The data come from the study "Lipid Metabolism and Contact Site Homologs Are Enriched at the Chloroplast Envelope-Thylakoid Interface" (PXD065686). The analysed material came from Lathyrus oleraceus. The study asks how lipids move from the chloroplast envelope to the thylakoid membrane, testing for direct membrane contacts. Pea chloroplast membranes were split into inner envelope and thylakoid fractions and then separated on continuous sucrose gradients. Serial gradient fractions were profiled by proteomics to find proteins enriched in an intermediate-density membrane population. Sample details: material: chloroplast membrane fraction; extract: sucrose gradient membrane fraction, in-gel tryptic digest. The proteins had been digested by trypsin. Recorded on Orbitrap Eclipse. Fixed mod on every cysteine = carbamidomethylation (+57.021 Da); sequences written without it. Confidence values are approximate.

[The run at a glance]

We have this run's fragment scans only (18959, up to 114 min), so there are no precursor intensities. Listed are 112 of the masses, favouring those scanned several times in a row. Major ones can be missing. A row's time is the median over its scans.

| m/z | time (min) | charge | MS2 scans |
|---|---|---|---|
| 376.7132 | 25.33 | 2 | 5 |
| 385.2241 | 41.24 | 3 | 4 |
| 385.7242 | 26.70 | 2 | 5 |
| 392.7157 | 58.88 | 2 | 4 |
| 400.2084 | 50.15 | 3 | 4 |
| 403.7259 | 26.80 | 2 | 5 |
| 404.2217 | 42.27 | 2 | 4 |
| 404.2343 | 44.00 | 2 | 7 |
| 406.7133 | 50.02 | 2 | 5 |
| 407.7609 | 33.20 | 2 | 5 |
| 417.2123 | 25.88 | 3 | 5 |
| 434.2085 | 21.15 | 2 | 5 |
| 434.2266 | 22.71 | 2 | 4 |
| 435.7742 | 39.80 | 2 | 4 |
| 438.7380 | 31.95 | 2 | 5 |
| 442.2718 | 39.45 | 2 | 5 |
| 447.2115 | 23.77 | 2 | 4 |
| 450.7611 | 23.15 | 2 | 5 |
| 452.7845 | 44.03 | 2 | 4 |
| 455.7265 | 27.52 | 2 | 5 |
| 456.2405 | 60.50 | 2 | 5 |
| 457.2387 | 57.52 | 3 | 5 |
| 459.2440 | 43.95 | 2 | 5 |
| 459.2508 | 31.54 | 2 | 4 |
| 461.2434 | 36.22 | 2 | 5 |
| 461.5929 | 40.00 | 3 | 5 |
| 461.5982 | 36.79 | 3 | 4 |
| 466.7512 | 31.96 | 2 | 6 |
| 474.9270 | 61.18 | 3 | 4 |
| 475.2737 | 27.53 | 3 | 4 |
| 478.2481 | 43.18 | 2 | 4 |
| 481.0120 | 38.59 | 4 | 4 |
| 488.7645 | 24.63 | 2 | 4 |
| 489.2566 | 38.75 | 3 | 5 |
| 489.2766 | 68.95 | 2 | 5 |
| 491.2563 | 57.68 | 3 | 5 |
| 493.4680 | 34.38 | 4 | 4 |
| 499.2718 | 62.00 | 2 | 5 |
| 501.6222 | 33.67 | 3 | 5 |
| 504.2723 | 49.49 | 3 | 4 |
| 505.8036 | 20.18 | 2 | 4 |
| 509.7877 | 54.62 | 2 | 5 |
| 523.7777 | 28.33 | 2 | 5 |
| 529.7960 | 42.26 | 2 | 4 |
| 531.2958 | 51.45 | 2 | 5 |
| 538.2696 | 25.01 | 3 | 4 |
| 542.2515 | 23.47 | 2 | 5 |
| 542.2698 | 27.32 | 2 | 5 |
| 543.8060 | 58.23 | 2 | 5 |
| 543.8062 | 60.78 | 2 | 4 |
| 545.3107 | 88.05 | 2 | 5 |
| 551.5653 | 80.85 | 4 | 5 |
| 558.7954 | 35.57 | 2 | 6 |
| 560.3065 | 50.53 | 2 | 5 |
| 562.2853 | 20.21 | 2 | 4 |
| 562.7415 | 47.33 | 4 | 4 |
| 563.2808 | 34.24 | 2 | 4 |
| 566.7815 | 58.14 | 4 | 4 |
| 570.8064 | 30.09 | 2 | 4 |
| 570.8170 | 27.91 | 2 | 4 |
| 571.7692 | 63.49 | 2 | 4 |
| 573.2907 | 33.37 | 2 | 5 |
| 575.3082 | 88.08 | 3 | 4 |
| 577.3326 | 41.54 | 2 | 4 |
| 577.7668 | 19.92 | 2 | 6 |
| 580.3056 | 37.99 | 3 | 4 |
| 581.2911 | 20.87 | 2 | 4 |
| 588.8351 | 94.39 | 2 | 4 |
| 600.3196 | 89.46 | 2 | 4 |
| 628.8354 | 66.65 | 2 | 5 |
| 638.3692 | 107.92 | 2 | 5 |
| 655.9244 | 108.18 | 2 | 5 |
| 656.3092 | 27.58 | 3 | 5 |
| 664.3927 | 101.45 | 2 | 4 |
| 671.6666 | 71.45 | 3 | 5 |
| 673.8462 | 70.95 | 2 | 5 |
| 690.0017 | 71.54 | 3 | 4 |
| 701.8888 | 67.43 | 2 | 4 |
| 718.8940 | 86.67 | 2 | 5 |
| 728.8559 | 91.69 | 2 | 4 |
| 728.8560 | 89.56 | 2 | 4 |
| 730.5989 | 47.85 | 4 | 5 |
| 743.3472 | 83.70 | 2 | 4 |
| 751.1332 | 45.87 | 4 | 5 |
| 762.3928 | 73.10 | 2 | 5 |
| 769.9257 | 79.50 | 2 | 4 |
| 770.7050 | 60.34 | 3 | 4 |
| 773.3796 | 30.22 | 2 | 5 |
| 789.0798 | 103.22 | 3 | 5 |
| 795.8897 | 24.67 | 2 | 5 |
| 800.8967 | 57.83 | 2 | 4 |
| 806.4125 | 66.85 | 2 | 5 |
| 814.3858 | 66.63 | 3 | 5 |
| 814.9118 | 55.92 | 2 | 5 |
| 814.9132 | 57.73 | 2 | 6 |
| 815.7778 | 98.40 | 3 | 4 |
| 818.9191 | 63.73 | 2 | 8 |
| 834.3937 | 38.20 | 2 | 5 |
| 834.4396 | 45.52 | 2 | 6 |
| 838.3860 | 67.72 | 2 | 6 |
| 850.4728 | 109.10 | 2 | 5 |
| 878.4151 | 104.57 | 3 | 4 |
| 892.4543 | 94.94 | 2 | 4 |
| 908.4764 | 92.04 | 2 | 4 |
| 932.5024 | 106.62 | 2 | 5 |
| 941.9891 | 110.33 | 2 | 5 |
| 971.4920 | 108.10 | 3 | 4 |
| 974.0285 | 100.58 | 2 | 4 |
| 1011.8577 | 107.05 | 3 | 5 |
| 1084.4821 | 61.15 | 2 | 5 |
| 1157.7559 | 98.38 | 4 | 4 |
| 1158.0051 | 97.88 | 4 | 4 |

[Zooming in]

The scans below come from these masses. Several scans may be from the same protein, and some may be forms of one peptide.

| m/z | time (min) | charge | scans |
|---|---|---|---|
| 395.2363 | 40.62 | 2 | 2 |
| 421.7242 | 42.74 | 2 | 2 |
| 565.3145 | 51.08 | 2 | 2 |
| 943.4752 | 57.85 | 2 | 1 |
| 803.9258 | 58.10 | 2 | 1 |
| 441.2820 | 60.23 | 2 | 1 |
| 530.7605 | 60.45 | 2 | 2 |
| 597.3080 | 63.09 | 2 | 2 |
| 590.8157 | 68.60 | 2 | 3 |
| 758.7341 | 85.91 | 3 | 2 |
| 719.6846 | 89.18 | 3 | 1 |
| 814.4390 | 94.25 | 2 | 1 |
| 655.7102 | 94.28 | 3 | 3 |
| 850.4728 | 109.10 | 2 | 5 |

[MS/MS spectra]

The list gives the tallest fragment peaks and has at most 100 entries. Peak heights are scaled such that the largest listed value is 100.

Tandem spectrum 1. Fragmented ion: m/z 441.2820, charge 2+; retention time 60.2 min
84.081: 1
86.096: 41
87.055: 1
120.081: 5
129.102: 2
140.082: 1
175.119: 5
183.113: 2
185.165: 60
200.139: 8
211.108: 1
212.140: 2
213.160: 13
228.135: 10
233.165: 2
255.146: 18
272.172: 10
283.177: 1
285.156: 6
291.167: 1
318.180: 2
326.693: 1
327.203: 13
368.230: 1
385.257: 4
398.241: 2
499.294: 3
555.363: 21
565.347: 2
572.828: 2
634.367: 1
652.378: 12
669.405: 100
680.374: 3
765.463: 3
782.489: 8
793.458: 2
Putative peptide: VINLGLPR
Confidence: near certain
Fragment matches: {"y6": 669.405, "a2": 185.165, "imm L/I": 86.096, "y5": 555.363, "y2-NH3": 255.146, "b2": 213.160, "b3": 327.203, "y6-NH3": 652.378, "internal IN": 228.135, "y2": 272.172, "y7": 782.489, "internal IN-CO": 200.139, "internal NLG": 285.156, "y1": 175.119, "y3": 385.257, "y7-NH3": 765.463, "internal INLG": 398.241, "imm N": 87.055, "y3-NH3": 368.230, "y6-NH3²⁺": 326.693}

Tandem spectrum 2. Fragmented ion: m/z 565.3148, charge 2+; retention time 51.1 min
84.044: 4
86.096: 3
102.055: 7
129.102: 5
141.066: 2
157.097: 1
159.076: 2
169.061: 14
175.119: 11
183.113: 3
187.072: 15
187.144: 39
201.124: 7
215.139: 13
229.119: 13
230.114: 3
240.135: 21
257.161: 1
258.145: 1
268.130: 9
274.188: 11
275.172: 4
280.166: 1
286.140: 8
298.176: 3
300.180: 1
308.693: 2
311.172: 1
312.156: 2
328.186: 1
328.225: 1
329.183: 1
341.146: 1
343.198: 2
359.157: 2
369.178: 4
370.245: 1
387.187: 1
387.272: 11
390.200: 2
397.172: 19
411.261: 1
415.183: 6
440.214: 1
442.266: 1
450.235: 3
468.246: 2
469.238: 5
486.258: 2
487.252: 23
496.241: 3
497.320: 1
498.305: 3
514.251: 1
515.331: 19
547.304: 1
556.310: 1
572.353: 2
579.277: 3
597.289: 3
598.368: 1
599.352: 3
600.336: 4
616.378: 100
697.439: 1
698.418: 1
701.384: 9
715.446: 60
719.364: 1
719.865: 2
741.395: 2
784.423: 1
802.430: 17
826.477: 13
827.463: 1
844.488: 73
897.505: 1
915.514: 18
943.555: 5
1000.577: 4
Putative peptide: EGVEVTQIVR
Confidence: near certain
Fragment matches: {"y5": 616.378, "y7": 844.488, "y6": 715.446, "b4-H2O": 397.172, "y4": 515.331, "b2": 187.072, "b2-H2O": 169.061, "internal VE": 229.119, "y7-H2O": 826.477, "y2": 274.188, "y1": 175.119, "y3": 387.272, "b3-H2O": 268.130, "b3": 286.140, "a1": 102.055, "internal VT": 201.124, "b4": 415.183, "y8": 943.555, "internal GV-CO": 129.102, "imm E-H2O": 84.044, "y9": 1000.577, "b6-H2O": 597.289, "internal VT-H2O": 183.113, "internal TQ": 230.114, "imm L/I": 86.096, "b5-H2O": 496.241, "y5-NH3": 599.352, "y4-NH3": 498.305, "y5²⁺": 308.693, "internal TQI": 343.198, "a2": 159.076, "a5": 486.258, "y6-H2O": 697.439, "a4": 387.187, "y3-NH3": 370.245, "internal VEV": 328.186, "internal GV": 157.097, "y2-NH3": 257.161, "y5-H2O": 598.368, "a3": 258.145, "y6-NH3": 698.418, "y5-NH3²⁺": 300.180, "internal VTQI": 442.266, "internal VTQ-H2O": 311.172, "internal VTQ": 329.183, "b5": 514.251, "y7-NH3": 827.463, "parent-H2O²⁺": 556.310, "y4-H2O": 497.320}

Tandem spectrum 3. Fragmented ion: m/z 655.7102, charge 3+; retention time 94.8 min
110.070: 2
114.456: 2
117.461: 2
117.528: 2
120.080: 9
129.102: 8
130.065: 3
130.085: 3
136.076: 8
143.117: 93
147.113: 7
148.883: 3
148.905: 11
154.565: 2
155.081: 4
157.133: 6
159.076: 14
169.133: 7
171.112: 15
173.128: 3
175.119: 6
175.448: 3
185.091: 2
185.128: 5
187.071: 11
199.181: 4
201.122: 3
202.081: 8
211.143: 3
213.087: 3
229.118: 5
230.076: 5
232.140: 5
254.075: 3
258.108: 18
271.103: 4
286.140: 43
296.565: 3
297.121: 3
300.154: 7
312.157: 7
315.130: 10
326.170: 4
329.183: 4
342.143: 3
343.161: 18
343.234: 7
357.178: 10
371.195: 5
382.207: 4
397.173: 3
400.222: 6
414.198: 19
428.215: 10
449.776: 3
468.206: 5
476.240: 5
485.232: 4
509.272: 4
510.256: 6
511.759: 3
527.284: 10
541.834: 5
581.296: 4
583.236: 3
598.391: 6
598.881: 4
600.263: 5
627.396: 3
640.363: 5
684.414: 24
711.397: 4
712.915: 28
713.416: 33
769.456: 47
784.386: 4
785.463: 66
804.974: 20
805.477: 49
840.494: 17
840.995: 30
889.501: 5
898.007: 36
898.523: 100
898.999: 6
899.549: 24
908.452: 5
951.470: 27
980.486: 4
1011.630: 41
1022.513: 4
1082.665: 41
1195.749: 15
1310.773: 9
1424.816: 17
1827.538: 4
Putative peptide: GLDAAINDLALITGQRPVK
Confidence: near certain
Fragment matches: {"a2": 143.117, "y7": 785.463, "y14²⁺": 769.456, "b3": 286.140, "y10": 1082.665, "y9": 1011.630, "y17²⁺": 898.007, "y13²⁺ 13C": 713.416, "y16²⁺ 13C": 840.995, "y13²⁺": 712.915, "y6": 684.414, "y15²⁺": 804.974, "internal AIND": 414.198, "internal DAA": 258.108, "internal IND": 343.161, "y16²⁺": 840.494, "y13": 1424.816, "b2": 171.112, "y11": 1195.749, "internal TG": 159.076, "internal DA": 187.071, "b5": 428.215, "b4": 357.178, "y12": 1310.773, "y1-H2O": 129.102, "internal ND-CO": 202.081, "y3": 343.234, "y1": 147.113, "internal LDA": 300.154, "internal AI-CO": 157.133, "a5": 400.222, "internal LDAA": 371.195, "internal ND": 230.076, "y17-NH3²⁺": 889.501, "y10²⁺": 541.834, "internal LD": 229.118, "internal AI": 185.128, "a4": 329.183, "y5": 627.396, "y1-NH3": 130.085, "y8²⁺": 449.776, "internal LD-CO": 201.122}

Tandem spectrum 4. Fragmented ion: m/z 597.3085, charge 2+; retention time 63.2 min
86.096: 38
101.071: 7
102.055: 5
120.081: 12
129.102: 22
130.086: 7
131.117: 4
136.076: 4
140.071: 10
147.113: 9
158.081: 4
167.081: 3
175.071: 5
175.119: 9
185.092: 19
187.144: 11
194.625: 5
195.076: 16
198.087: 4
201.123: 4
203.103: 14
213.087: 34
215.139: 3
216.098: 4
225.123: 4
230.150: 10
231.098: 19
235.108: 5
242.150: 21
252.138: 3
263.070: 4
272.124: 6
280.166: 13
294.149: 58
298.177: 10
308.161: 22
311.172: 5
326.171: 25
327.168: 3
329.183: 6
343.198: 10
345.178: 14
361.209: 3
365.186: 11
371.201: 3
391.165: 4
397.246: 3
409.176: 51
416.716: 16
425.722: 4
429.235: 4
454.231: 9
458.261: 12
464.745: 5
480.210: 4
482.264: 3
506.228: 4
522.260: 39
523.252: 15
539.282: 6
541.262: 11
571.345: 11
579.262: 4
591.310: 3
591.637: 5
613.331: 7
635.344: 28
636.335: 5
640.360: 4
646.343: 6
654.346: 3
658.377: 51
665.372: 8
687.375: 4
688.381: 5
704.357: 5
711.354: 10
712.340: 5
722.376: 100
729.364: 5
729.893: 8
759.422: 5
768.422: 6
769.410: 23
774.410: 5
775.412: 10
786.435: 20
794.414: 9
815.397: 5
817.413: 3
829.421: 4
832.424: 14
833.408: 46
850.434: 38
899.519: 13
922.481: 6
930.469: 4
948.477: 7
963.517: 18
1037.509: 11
Putative peptide: ETIQSLIDM(ox)K
Confidence: near certain
Fragment matches: {"y6": 722.376, "y2": 294.149, "y3": 409.176, "y6-CH4SO": 658.377, "y7-NH3": 833.408, "y4": 522.260, "imm L/I": 86.096, "y7": 850.434, "b2-H2O": 213.087, "y5": 635.344, "b3-H2O": 326.171, "y1-H2O": 129.102, "internal IQ": 242.150, "y7-CH4SO": 786.435, "b2": 231.098, "y8": 963.517, "y7-H2O²⁺": 416.716, "y7-H2O": 832.424, "y3-CH4SO": 345.178, "a2": 203.103, "y8-CH4SO": 899.519, "y4-CH4SO": 458.261, "b5-H2O": 541.262, "internal TI-CO": 187.144, "y5-CH4SO": 571.345, "y2-CH4SO": 230.150, "internal TIQ": 343.198, "y1": 147.113, "b4-H2O": 454.231, "imm Q": 101.071, "y1-NH3": 130.086, "b7-NH3": 768.422, "internal IQS": 329.183, "a1": 102.055, "internal IQS-H2O": 311.172, "internal QS-H2O": 198.087, "y7²⁺": 425.722, "internal QS": 216.098, "y3-H2O": 391.165, "internal DM(ox)": 263.070, "internal SL": 201.123, "internal SLID": 429.235, "b6-H2O": 654.346, "internal TI": 215.139, "y8²⁺": 482.264}
Apparently also in the isolation window: GVDFSNAVLDR (2+, m/z 596.80): y1 175.119, b3 272.124, b5 506.228, y6 687.375, y7 774.410

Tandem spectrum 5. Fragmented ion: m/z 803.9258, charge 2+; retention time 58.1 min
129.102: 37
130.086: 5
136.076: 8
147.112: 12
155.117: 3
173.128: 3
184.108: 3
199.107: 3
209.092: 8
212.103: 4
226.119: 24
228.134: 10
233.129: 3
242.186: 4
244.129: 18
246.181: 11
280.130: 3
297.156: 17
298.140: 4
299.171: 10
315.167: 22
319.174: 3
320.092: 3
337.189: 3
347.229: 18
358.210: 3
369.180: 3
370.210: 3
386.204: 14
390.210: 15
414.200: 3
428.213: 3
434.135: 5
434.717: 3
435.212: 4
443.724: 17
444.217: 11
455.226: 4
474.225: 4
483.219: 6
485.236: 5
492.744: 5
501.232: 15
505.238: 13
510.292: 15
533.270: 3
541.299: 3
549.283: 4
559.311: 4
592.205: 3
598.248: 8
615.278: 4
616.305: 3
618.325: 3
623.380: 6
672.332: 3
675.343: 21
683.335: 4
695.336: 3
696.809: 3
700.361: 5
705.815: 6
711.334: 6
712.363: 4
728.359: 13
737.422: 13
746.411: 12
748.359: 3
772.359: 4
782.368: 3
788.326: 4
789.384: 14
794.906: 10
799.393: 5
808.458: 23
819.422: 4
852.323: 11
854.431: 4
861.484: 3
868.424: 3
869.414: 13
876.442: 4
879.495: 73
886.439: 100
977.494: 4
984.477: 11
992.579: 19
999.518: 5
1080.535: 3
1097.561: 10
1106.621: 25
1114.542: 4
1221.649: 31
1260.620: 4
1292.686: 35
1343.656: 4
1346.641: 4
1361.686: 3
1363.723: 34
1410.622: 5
Putative peptide: DKAADNIAANLYTVK
Confidence: near certain
Fragment matches: {"y8": 879.495, "y1-H2O": 129.102, "y12": 1292.686, "y13": 1363.723, "y11": 1221.649, "y10": 1106.621, "b2-H2O": 226.119, "y7": 808.458, "b3": 315.167, "y9": 992.579, "y3": 347.229, "b2": 244.129, "b3-H2O": 297.156, "y4": 510.292, "b5": 501.232, "b4": 386.204, "b7": 728.359, "y6": 737.422, "y14²⁺": 746.411, "y1": 147.112, "y2": 246.181, "b10": 984.477, "internal NI": 228.134, "b11": 1097.561, "internal NIA": 299.171, "b6-NH3": 598.248, "imm Y": 136.076, "y5": 623.380, "b7-NH3": 711.334, "b5-H2O": 483.219, "y1-NH3": 130.086, "b8": 799.393, "a7": 700.361, "b10²⁺": 492.744, "b12": 1260.620, "b6": 615.278, "b13-H2O": 1343.656, "b11²⁺": 549.283, "b3-NH3": 298.140, "internal NIAA": 370.210, "internal ADNI": 414.200, "b13-H2O²⁺": 672.332, "a4": 358.210, "b11-NH3": 1080.535, "b4-NH3": 369.180, "y8-H2O": 861.484, "b8-NH3": 782.368}
Apparently also in the isolation window: IKTDTPYGTGGGM(ox)DLPNGLDASGR (3+, m/z 803.72): b2 242.186, y3 319.174, y4 390.210, y5 505.238, b5 559.311, y6 618.325, y7 675.343, y8 789.384, b7 819.422, b8 876.442, y9 886.439, b9 977.494, y10 999.518, b14 1410.622

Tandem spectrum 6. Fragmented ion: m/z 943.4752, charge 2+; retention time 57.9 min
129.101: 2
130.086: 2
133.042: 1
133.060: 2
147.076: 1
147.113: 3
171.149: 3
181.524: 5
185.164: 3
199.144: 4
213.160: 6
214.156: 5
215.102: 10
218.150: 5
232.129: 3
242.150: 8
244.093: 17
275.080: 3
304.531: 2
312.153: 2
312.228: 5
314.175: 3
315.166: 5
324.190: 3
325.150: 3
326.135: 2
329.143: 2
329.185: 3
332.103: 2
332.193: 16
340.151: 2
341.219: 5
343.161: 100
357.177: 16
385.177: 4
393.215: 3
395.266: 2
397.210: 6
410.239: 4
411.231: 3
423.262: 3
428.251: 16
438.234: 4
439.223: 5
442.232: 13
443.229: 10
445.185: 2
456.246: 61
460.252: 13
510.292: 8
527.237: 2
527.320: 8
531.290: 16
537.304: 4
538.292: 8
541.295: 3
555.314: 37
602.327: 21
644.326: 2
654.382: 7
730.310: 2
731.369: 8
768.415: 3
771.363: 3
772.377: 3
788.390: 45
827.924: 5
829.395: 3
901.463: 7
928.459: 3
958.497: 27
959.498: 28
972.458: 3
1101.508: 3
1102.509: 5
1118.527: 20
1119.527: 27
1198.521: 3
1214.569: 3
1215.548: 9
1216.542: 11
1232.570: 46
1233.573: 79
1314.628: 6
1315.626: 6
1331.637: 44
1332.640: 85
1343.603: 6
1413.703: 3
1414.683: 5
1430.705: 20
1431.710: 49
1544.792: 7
Putative peptide: VDQIVVNCGIGEAAQNAK
Confidence: near certain
Fragment matches: {"b3": 343.161, "b4": 456.246, "y12": 1232.570, "y8": 788.390, "y13": 1331.637, "b5": 555.314, "y10 13C": 959.498, "y11 13C": 1119.527, "y10": 958.497, "y6": 602.327, "y11": 1118.527, "y14": 1430.705, "internal DQ": 244.093, "a4": 428.251, "y5": 531.290, "internal DQI": 357.177, "y3": 332.193, "y4": 460.252, "y9-H2O²⁺": 442.232, "y12-NH3 13C": 1216.542, "y4-NH3": 443.229, "b2": 215.102, "y12-NH3": 1215.548, "y7": 731.369, "a5": 527.320, "internal QI": 242.150, "b5-NH3": 538.292, "b6": 654.382, "internal IV": 213.160, "internal QIV": 341.219, "a3": 315.166, "y2": 218.150, "internal IVV": 312.228, "internal QI-CO": 214.156, "b4-NH3": 439.223, "b5-H2O": 537.304, "b4-H2O": 438.234, "internal VV": 199.144, "internal VV-CO": 171.149, "y1": 147.113, "y8-NH3": 771.363, "y11-NH3": 1101.508, "b8": 928.459, "b3-H2O": 325.150, "internal NC": 275.080, "y12-H2O": 1214.569, "internal IV-CO": 185.164, "internal NCG": 332.103, "b3-NH3": 326.135, "y1-H2O": 129.101, "internal NCGI": 445.185, "y1-NH3": 130.086, "imm C(cam)": 133.042}

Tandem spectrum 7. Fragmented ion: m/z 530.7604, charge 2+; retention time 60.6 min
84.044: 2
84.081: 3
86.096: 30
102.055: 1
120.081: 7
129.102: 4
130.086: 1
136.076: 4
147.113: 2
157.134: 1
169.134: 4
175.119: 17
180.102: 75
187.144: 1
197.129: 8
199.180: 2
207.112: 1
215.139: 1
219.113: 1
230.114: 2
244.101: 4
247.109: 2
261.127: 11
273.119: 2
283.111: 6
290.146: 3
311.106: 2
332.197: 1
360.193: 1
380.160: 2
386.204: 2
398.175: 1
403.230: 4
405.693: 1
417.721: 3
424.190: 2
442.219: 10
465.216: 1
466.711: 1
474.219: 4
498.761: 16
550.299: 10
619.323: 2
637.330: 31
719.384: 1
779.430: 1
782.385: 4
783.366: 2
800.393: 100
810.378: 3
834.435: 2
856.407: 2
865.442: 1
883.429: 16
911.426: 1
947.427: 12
Putative peptide: IM(ox)YSFLDR
Confidence: near certain
Fragment matches: {"y6": 800.393, "y5": 637.330, "imm L/I": 86.096, "y1": 175.119, "y7-CH4SO": 883.429, "parent-CH4SO²⁺": 498.761, "y7": 947.427, "b2": 261.127, "y4": 550.299, "y7-CH4SO²⁺": 442.219, "b2-CH4SO": 197.129, "imm F": 120.081, "internal M(ox)Y-CO": 283.111, "y7²⁺": 474.219, "y3": 403.230, "imm Y": 136.076, "y6-H2O": 782.385, "y2": 290.146, "internal M(ox)Y": 311.106, "y6-NH3": 783.366, "y3-NH3": 386.204, "y2-NH3": 273.119, "y5-H2O": 619.323, "b3": 424.190, "b3-CH4SO": 360.193, "y7-H2O²⁺": 465.216}

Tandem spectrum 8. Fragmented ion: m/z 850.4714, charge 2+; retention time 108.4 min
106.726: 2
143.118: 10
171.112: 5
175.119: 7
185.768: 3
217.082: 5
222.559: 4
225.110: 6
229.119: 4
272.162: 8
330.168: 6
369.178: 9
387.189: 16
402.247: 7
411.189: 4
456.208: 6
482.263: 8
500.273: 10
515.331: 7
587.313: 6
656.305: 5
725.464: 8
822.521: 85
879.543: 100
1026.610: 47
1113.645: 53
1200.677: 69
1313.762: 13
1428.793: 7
Putative peptide: GLTDLSSFGPPLLNLR
Confidence: near certain
Fragment matches: {"y8": 879.543, "y7": 822.521, "y11": 1200.677, "y10": 1113.645, "y9": 1026.610, "b4": 387.189, "y12": 1313.762, "a2": 143.118, "b5": 500.273, "b4-H2O": 369.178, "b5-H2O": 482.263, "b3": 272.162, "y6": 725.464, "y1": 175.119, "y3": 402.247, "y4": 515.331, "y13": 1428.793, "internal LTD": 330.168, "internal TD": 217.082, "b2": 171.112, "internal DL": 229.119}

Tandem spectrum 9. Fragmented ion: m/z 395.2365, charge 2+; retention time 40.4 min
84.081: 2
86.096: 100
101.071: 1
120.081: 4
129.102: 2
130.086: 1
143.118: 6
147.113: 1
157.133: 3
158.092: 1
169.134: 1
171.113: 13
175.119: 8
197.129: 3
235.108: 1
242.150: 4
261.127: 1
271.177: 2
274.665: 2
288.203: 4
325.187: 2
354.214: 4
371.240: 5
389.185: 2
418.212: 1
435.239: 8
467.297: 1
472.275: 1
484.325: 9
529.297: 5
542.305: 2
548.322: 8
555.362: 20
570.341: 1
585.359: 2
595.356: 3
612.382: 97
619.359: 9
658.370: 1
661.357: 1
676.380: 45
Putative peptide: IGALM(ox)LR
Confidence: near certain
Fragment matches: {"imm L/I": 86.096, "y6-CH4SO": 612.382, "y6": 676.380, "y5-CH4SO": 555.362, "b2": 171.113, "y4-CH4SO": 484.325, "y5": 619.359, "y1": 175.119, "y4": 548.322, "y3": 435.239, "a2": 143.118, "y3-CH4SO": 371.240, "b3": 242.150, "y2": 288.203, "y2-NH3": 271.177, "internal GALM(ox)": 389.185, "y4²⁺": 274.665, "y3-NH3": 418.212, "y1-NH3": 158.092, "internal LM(ox)": 261.127}

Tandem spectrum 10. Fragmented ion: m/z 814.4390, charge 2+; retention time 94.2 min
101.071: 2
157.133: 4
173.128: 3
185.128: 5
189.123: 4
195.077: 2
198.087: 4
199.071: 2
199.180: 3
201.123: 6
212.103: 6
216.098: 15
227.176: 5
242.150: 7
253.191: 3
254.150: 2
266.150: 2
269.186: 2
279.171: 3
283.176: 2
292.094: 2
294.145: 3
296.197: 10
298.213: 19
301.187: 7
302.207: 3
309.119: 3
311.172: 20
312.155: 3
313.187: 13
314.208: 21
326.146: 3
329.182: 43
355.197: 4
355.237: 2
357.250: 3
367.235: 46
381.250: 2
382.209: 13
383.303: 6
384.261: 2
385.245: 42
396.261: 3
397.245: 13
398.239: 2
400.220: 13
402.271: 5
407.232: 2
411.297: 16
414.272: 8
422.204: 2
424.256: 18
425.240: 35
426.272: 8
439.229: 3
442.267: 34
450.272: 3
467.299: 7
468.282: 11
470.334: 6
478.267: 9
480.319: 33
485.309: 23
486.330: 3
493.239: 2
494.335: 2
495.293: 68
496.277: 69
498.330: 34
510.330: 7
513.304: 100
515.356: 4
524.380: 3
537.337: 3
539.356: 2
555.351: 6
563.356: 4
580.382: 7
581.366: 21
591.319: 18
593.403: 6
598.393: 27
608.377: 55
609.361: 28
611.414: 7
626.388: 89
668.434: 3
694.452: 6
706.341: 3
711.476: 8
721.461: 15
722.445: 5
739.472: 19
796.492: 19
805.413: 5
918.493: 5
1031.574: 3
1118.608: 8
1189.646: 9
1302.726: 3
Putative peptide: NPNLASLIVDPEFAK
Confidence: very likely
Fragment matches: {"y5": 591.319, "y11": 1189.646, "y10": 1118.608, "b2": 212.103, "y2-NH3": 201.123, "y7": 805.413, "y8": 918.493, "y12": 1302.726, "y6": 706.341, "y9": 1031.574, "b3-NH3": 309.119, "b3": 326.146, "b4": 439.229, "b5-NH3": 493.239, "b4-NH3": 422.204, "b2-NH3": 195.077}

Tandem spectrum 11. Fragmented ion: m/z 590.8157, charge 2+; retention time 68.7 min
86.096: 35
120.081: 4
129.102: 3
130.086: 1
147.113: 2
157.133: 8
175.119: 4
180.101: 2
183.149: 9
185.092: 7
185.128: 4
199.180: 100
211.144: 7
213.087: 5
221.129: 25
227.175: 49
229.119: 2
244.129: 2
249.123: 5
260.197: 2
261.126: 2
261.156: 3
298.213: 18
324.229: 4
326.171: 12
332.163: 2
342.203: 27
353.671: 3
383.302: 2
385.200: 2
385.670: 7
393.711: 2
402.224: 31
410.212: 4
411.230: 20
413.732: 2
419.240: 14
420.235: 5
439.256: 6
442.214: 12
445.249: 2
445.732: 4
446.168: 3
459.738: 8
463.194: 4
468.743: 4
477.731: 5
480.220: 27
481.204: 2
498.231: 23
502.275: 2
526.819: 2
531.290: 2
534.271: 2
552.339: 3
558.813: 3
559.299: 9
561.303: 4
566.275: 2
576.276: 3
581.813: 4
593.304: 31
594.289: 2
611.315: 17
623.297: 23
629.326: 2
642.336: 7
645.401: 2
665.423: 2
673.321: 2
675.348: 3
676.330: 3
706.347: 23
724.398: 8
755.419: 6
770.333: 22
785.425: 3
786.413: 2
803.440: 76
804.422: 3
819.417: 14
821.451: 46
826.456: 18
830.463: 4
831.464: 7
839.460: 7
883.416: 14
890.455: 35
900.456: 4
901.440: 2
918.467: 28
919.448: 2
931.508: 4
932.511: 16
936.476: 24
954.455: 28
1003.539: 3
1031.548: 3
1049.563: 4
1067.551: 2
Putative peptide: LLALM(ox)GM(ox)PFR
Confidence: near certain
Fragment matches: {"a2": 199.180, "b2": 227.175, "imm L/I": 86.096, "y8-CH4SO": 890.455, "y8": 954.455, "y5": 623.297, "y6": 770.333, "b3": 298.213, "y3": 419.240, "y7-CH4SO": 819.417, "y7": 883.416, "y7²⁺": 442.214, "y5-CH4SO": 559.299, "y6²⁺": 385.670, "y8²⁺": 477.731, "y8-CH4SO²⁺": 445.732, "parent-H2O²⁺": 581.813, "imm F": 120.081, "y1": 175.119, "y7-CH4SO²⁺": 410.212, "y9-CH4SO": 1003.539, "parent-CH4SO²⁺": 558.813, "y6-CH4SO²⁺": 353.671, "y4-CH4SO": 502.275, "internal ALM(ox)": 332.163, "internal LALM(ox)": 445.249, "y4": 566.275, "y9²⁺": 534.271}

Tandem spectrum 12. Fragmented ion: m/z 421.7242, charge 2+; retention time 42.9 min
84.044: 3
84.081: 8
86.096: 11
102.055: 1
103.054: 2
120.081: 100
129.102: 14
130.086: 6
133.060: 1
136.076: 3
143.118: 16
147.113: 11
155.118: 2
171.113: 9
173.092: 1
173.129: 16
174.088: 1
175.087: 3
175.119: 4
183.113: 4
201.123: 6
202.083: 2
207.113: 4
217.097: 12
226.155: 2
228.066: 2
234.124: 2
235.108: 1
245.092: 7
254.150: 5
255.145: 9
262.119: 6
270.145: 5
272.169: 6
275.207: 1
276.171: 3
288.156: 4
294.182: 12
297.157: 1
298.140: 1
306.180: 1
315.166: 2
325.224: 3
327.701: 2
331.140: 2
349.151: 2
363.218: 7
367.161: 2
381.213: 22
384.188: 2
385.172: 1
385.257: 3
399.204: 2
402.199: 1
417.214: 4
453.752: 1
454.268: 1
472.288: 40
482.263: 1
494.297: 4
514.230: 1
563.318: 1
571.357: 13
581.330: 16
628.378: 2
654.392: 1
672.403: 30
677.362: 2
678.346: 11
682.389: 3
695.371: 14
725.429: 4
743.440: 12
Putative peptide: FNSISFK
Confidence: near certain
Fragment matches: {"imm F": 120.081, "y3": 381.213, "y5": 581.330, "internal SI-CO": 173.129, "y1-H2O": 129.102, "y6": 695.371, "internal SF-H2O": 217.097, "y2": 294.182, "y1": 147.113, "y6-NH3": 678.346, "imm L/I": 86.096, "imm K-NH3": 84.081, "b2-NH3": 245.092, "y1-NH3": 130.086, "internal SI": 201.123, "b2": 262.119, "internal SIS-H2O": 270.145, "y4": 494.297, "internal SF-CO": 207.113, "internal SI-H2O": 183.113, "internal SIS": 288.156, "y2-H2O": 276.171, "y6-H2O": 677.362, "b3-H2O": 331.140, "internal NSI": 315.166, "a2": 234.124, "internal NS": 202.083, "b3": 349.151, "internal NSI-H2O": 297.157, "y5-H2O": 563.318, "internal NSIS": 402.199, "internal NS-CO": 174.088, "internal SF": 235.108}
Apparently also in the isolation window: VATVSLPR (2+, m/z 421.76): b2 171.113, y1 175.119, y3 385.257, y4 472.288, y5 571.357, y6 672.403, y7 743.440

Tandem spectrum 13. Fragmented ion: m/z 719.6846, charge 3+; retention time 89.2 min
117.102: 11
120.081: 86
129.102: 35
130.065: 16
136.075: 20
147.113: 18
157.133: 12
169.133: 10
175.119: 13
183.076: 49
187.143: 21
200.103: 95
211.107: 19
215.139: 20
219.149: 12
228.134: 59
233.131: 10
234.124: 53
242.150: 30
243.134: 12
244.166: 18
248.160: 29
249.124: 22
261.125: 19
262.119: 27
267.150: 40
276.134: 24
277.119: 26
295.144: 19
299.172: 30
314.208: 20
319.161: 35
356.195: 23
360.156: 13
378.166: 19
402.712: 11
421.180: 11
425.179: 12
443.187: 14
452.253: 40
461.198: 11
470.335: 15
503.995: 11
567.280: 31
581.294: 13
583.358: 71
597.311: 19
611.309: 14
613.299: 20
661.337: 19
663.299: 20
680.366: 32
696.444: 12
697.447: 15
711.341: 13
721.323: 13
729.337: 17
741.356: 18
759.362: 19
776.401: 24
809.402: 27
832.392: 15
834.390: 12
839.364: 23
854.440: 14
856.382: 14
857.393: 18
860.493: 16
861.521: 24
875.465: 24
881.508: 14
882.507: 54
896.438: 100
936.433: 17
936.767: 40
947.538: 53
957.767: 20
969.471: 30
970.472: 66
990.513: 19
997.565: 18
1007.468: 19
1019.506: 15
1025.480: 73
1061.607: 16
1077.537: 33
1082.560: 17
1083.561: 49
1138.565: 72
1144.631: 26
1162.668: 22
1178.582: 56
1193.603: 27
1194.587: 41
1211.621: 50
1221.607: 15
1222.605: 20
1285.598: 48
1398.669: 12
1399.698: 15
Putative peptide: AQVSGGSTAIM(ox)LESELDGFTK
Confidence: near certain
Fragment matches: {"y8": 896.438, "b2": 200.103, "imm F": 120.081, "y9": 1025.480, "y10": 1138.565, "y19-H2O²⁺": 970.472, "b2-NH3": 183.076, "y11": 1285.598, "y4": 452.253, "y1-H2O": 129.102, "y6": 680.366, "y5": 567.280, "b3": 299.172, "y2": 248.160, "y7": 809.402, "y11-CH4SO 13C": 1222.605, "b9": 759.362, "y9-H2O": 1007.468, "y1": 147.113, "b9-H2O": 741.356, "y11-CH4SO": 1221.607, "b10-H2O": 854.440, "y12": 1398.669}

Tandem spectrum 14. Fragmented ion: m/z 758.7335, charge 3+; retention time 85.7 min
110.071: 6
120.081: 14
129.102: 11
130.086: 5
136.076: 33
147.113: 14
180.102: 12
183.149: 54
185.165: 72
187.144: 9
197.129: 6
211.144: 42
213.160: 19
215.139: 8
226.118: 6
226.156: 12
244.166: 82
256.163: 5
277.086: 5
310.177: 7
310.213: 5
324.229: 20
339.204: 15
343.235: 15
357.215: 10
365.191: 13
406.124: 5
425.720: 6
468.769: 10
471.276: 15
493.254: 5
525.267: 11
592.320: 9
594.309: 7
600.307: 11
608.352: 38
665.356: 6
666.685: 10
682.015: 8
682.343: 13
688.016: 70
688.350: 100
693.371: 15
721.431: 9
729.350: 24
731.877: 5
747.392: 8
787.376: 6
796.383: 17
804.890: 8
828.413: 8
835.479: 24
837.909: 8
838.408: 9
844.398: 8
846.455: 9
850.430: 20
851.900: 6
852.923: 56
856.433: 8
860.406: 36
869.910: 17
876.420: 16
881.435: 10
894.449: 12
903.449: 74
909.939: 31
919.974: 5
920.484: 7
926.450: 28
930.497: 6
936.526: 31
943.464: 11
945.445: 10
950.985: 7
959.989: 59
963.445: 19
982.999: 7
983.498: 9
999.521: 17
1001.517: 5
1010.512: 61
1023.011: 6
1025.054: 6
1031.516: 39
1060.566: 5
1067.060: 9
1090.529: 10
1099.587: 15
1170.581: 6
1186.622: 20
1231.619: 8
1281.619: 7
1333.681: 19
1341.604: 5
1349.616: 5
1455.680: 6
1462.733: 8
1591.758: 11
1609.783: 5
Putative peptide: IVPLLM(ox)EEFSYTNIHQVPK
Confidence: near certain
Fragment matches: {"y17³⁺ 13C": 688.350, "y2": 244.166, "a2": 185.165, "y17³⁺": 688.016, "y17²⁺": 1031.516, "y5": 608.352, "imm Y": 136.076, "y8": 936.526, "y15²⁺": 926.450, "y7": 835.479, "internal PLLM(ox)EE": 729.350, "y10": 1186.622, "internal PLL": 324.229, "y11": 1333.681, "b2": 213.160, "y13²⁺": 796.383, "y14²⁺": 869.910, "y17-CH4SO²⁺": 999.521, "y9": 1099.587, "y3": 343.235, "imm F": 120.081, "y1": 147.113, "internal NIH": 365.191, "y15-CH4SO²⁺": 894.449, "y2-H2O": 226.156, "y13": 1591.758, "internal PLLM(ox)E": 600.307, "y1-H2O": 129.102, "y8²⁺": 468.769, "y14-CH4SO²⁺ 13C": 838.408, "y16²⁺ 13C": 983.498, "y6": 721.431, "y12": 1462.733, "y14-CH4SO²⁺": 837.909, "y16²⁺": 982.999, "y17-NH3²⁺": 1023.011, "y13-H2O²⁺": 787.376, "imm H": 110.071, "internal NIHQ": 493.254, "y1-NH3": 130.086, "y12²⁺": 731.877, "b3": 310.213}

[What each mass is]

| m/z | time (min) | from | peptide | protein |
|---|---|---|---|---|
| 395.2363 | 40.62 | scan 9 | IGALM(ox)LR | Uncharacterized protein (A0A9D5AC14) |
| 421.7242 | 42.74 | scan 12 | FNSISFK | Photosynthesis system II assembly factor Ycf48/Hcf136-like domain-containing protein (A0A9D4ZY36) |
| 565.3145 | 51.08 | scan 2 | EGVEVTQIVR | Large ribosomal subunit protein uL5c (A0A9D4XXV9) |
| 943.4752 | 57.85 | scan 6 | VDQIVVNCGIGEAAQNAK | Large ribosomal subunit protein uL5c (A0A9D4XXV9) |
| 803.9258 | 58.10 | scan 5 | DKAADNIAANLYTVK | Photosynthesis system II assembly factor Ycf48/Hcf136-like domain-containing protein (A0A9D4ZY36) |
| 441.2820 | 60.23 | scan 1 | VINLGLPR | Large ribosomal subunit protein uL5c (A0A9D4XXV9) |
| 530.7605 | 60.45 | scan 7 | IM(ox)YSFLDR | Large ribosomal subunit protein uL5c (A0A9D4XXV9) |
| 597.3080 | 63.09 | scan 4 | ETIQSLIDM(ox)K | ABC transporter B member 25 (A0A9D4Y885) |
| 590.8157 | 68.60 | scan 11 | LLALM(ox)GM(ox)PFR | Large ribosomal subunit protein uL5c (A0A9D4XXV9) |
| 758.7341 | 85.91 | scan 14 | IVPLLM(ox)EEFSYTNIHQVPK | Large ribosomal subunit protein uL5c (A0A9D4XXV9) |
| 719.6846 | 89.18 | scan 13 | AQVSGGSTAIM(ox)LESELDGFTK | Uncharacterized protein (A0A9D5AC14) |
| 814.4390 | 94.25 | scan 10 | NPNLASLIVDPEFAK | 6-phosphogluconate dehydrogenase, decarboxylating (A0A9D4VGJ8) |
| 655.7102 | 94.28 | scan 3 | GLDAAINDLALITGQRPVK | Large ribosomal subunit protein uL5c (A0A9D4XXV9) |
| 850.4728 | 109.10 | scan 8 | GLTDLSSFGPPLLNLR | Uncharacterized protein (A0A9D5AC14) |

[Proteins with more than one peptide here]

- Scans 1, 2, 3, 6, 7, 11 and 14: 7 peptides of Large ribosomal subunit protein uL5c (KIW84_033537, A0A9D4XXV9). These scans cover residues 75-130, 158-173 and 231-250 of its 272 residues.
- Scans 5 and 12: 2 peptides of Photosynthesis system II assembly factor Ycf48/Hcf136-like domain-containing protein (KIW84_074030, A0A9D4ZY36). These scans cover residues 138-144 and 359-373 of its 394 residues.
- Scans 8, 9 and 13: 3 peptides of Uncharacterized protein (KIW84_050406, A0A9D5AC14). These scans cover residues 188-203, 305-325 and 398-404 of its 409 residues.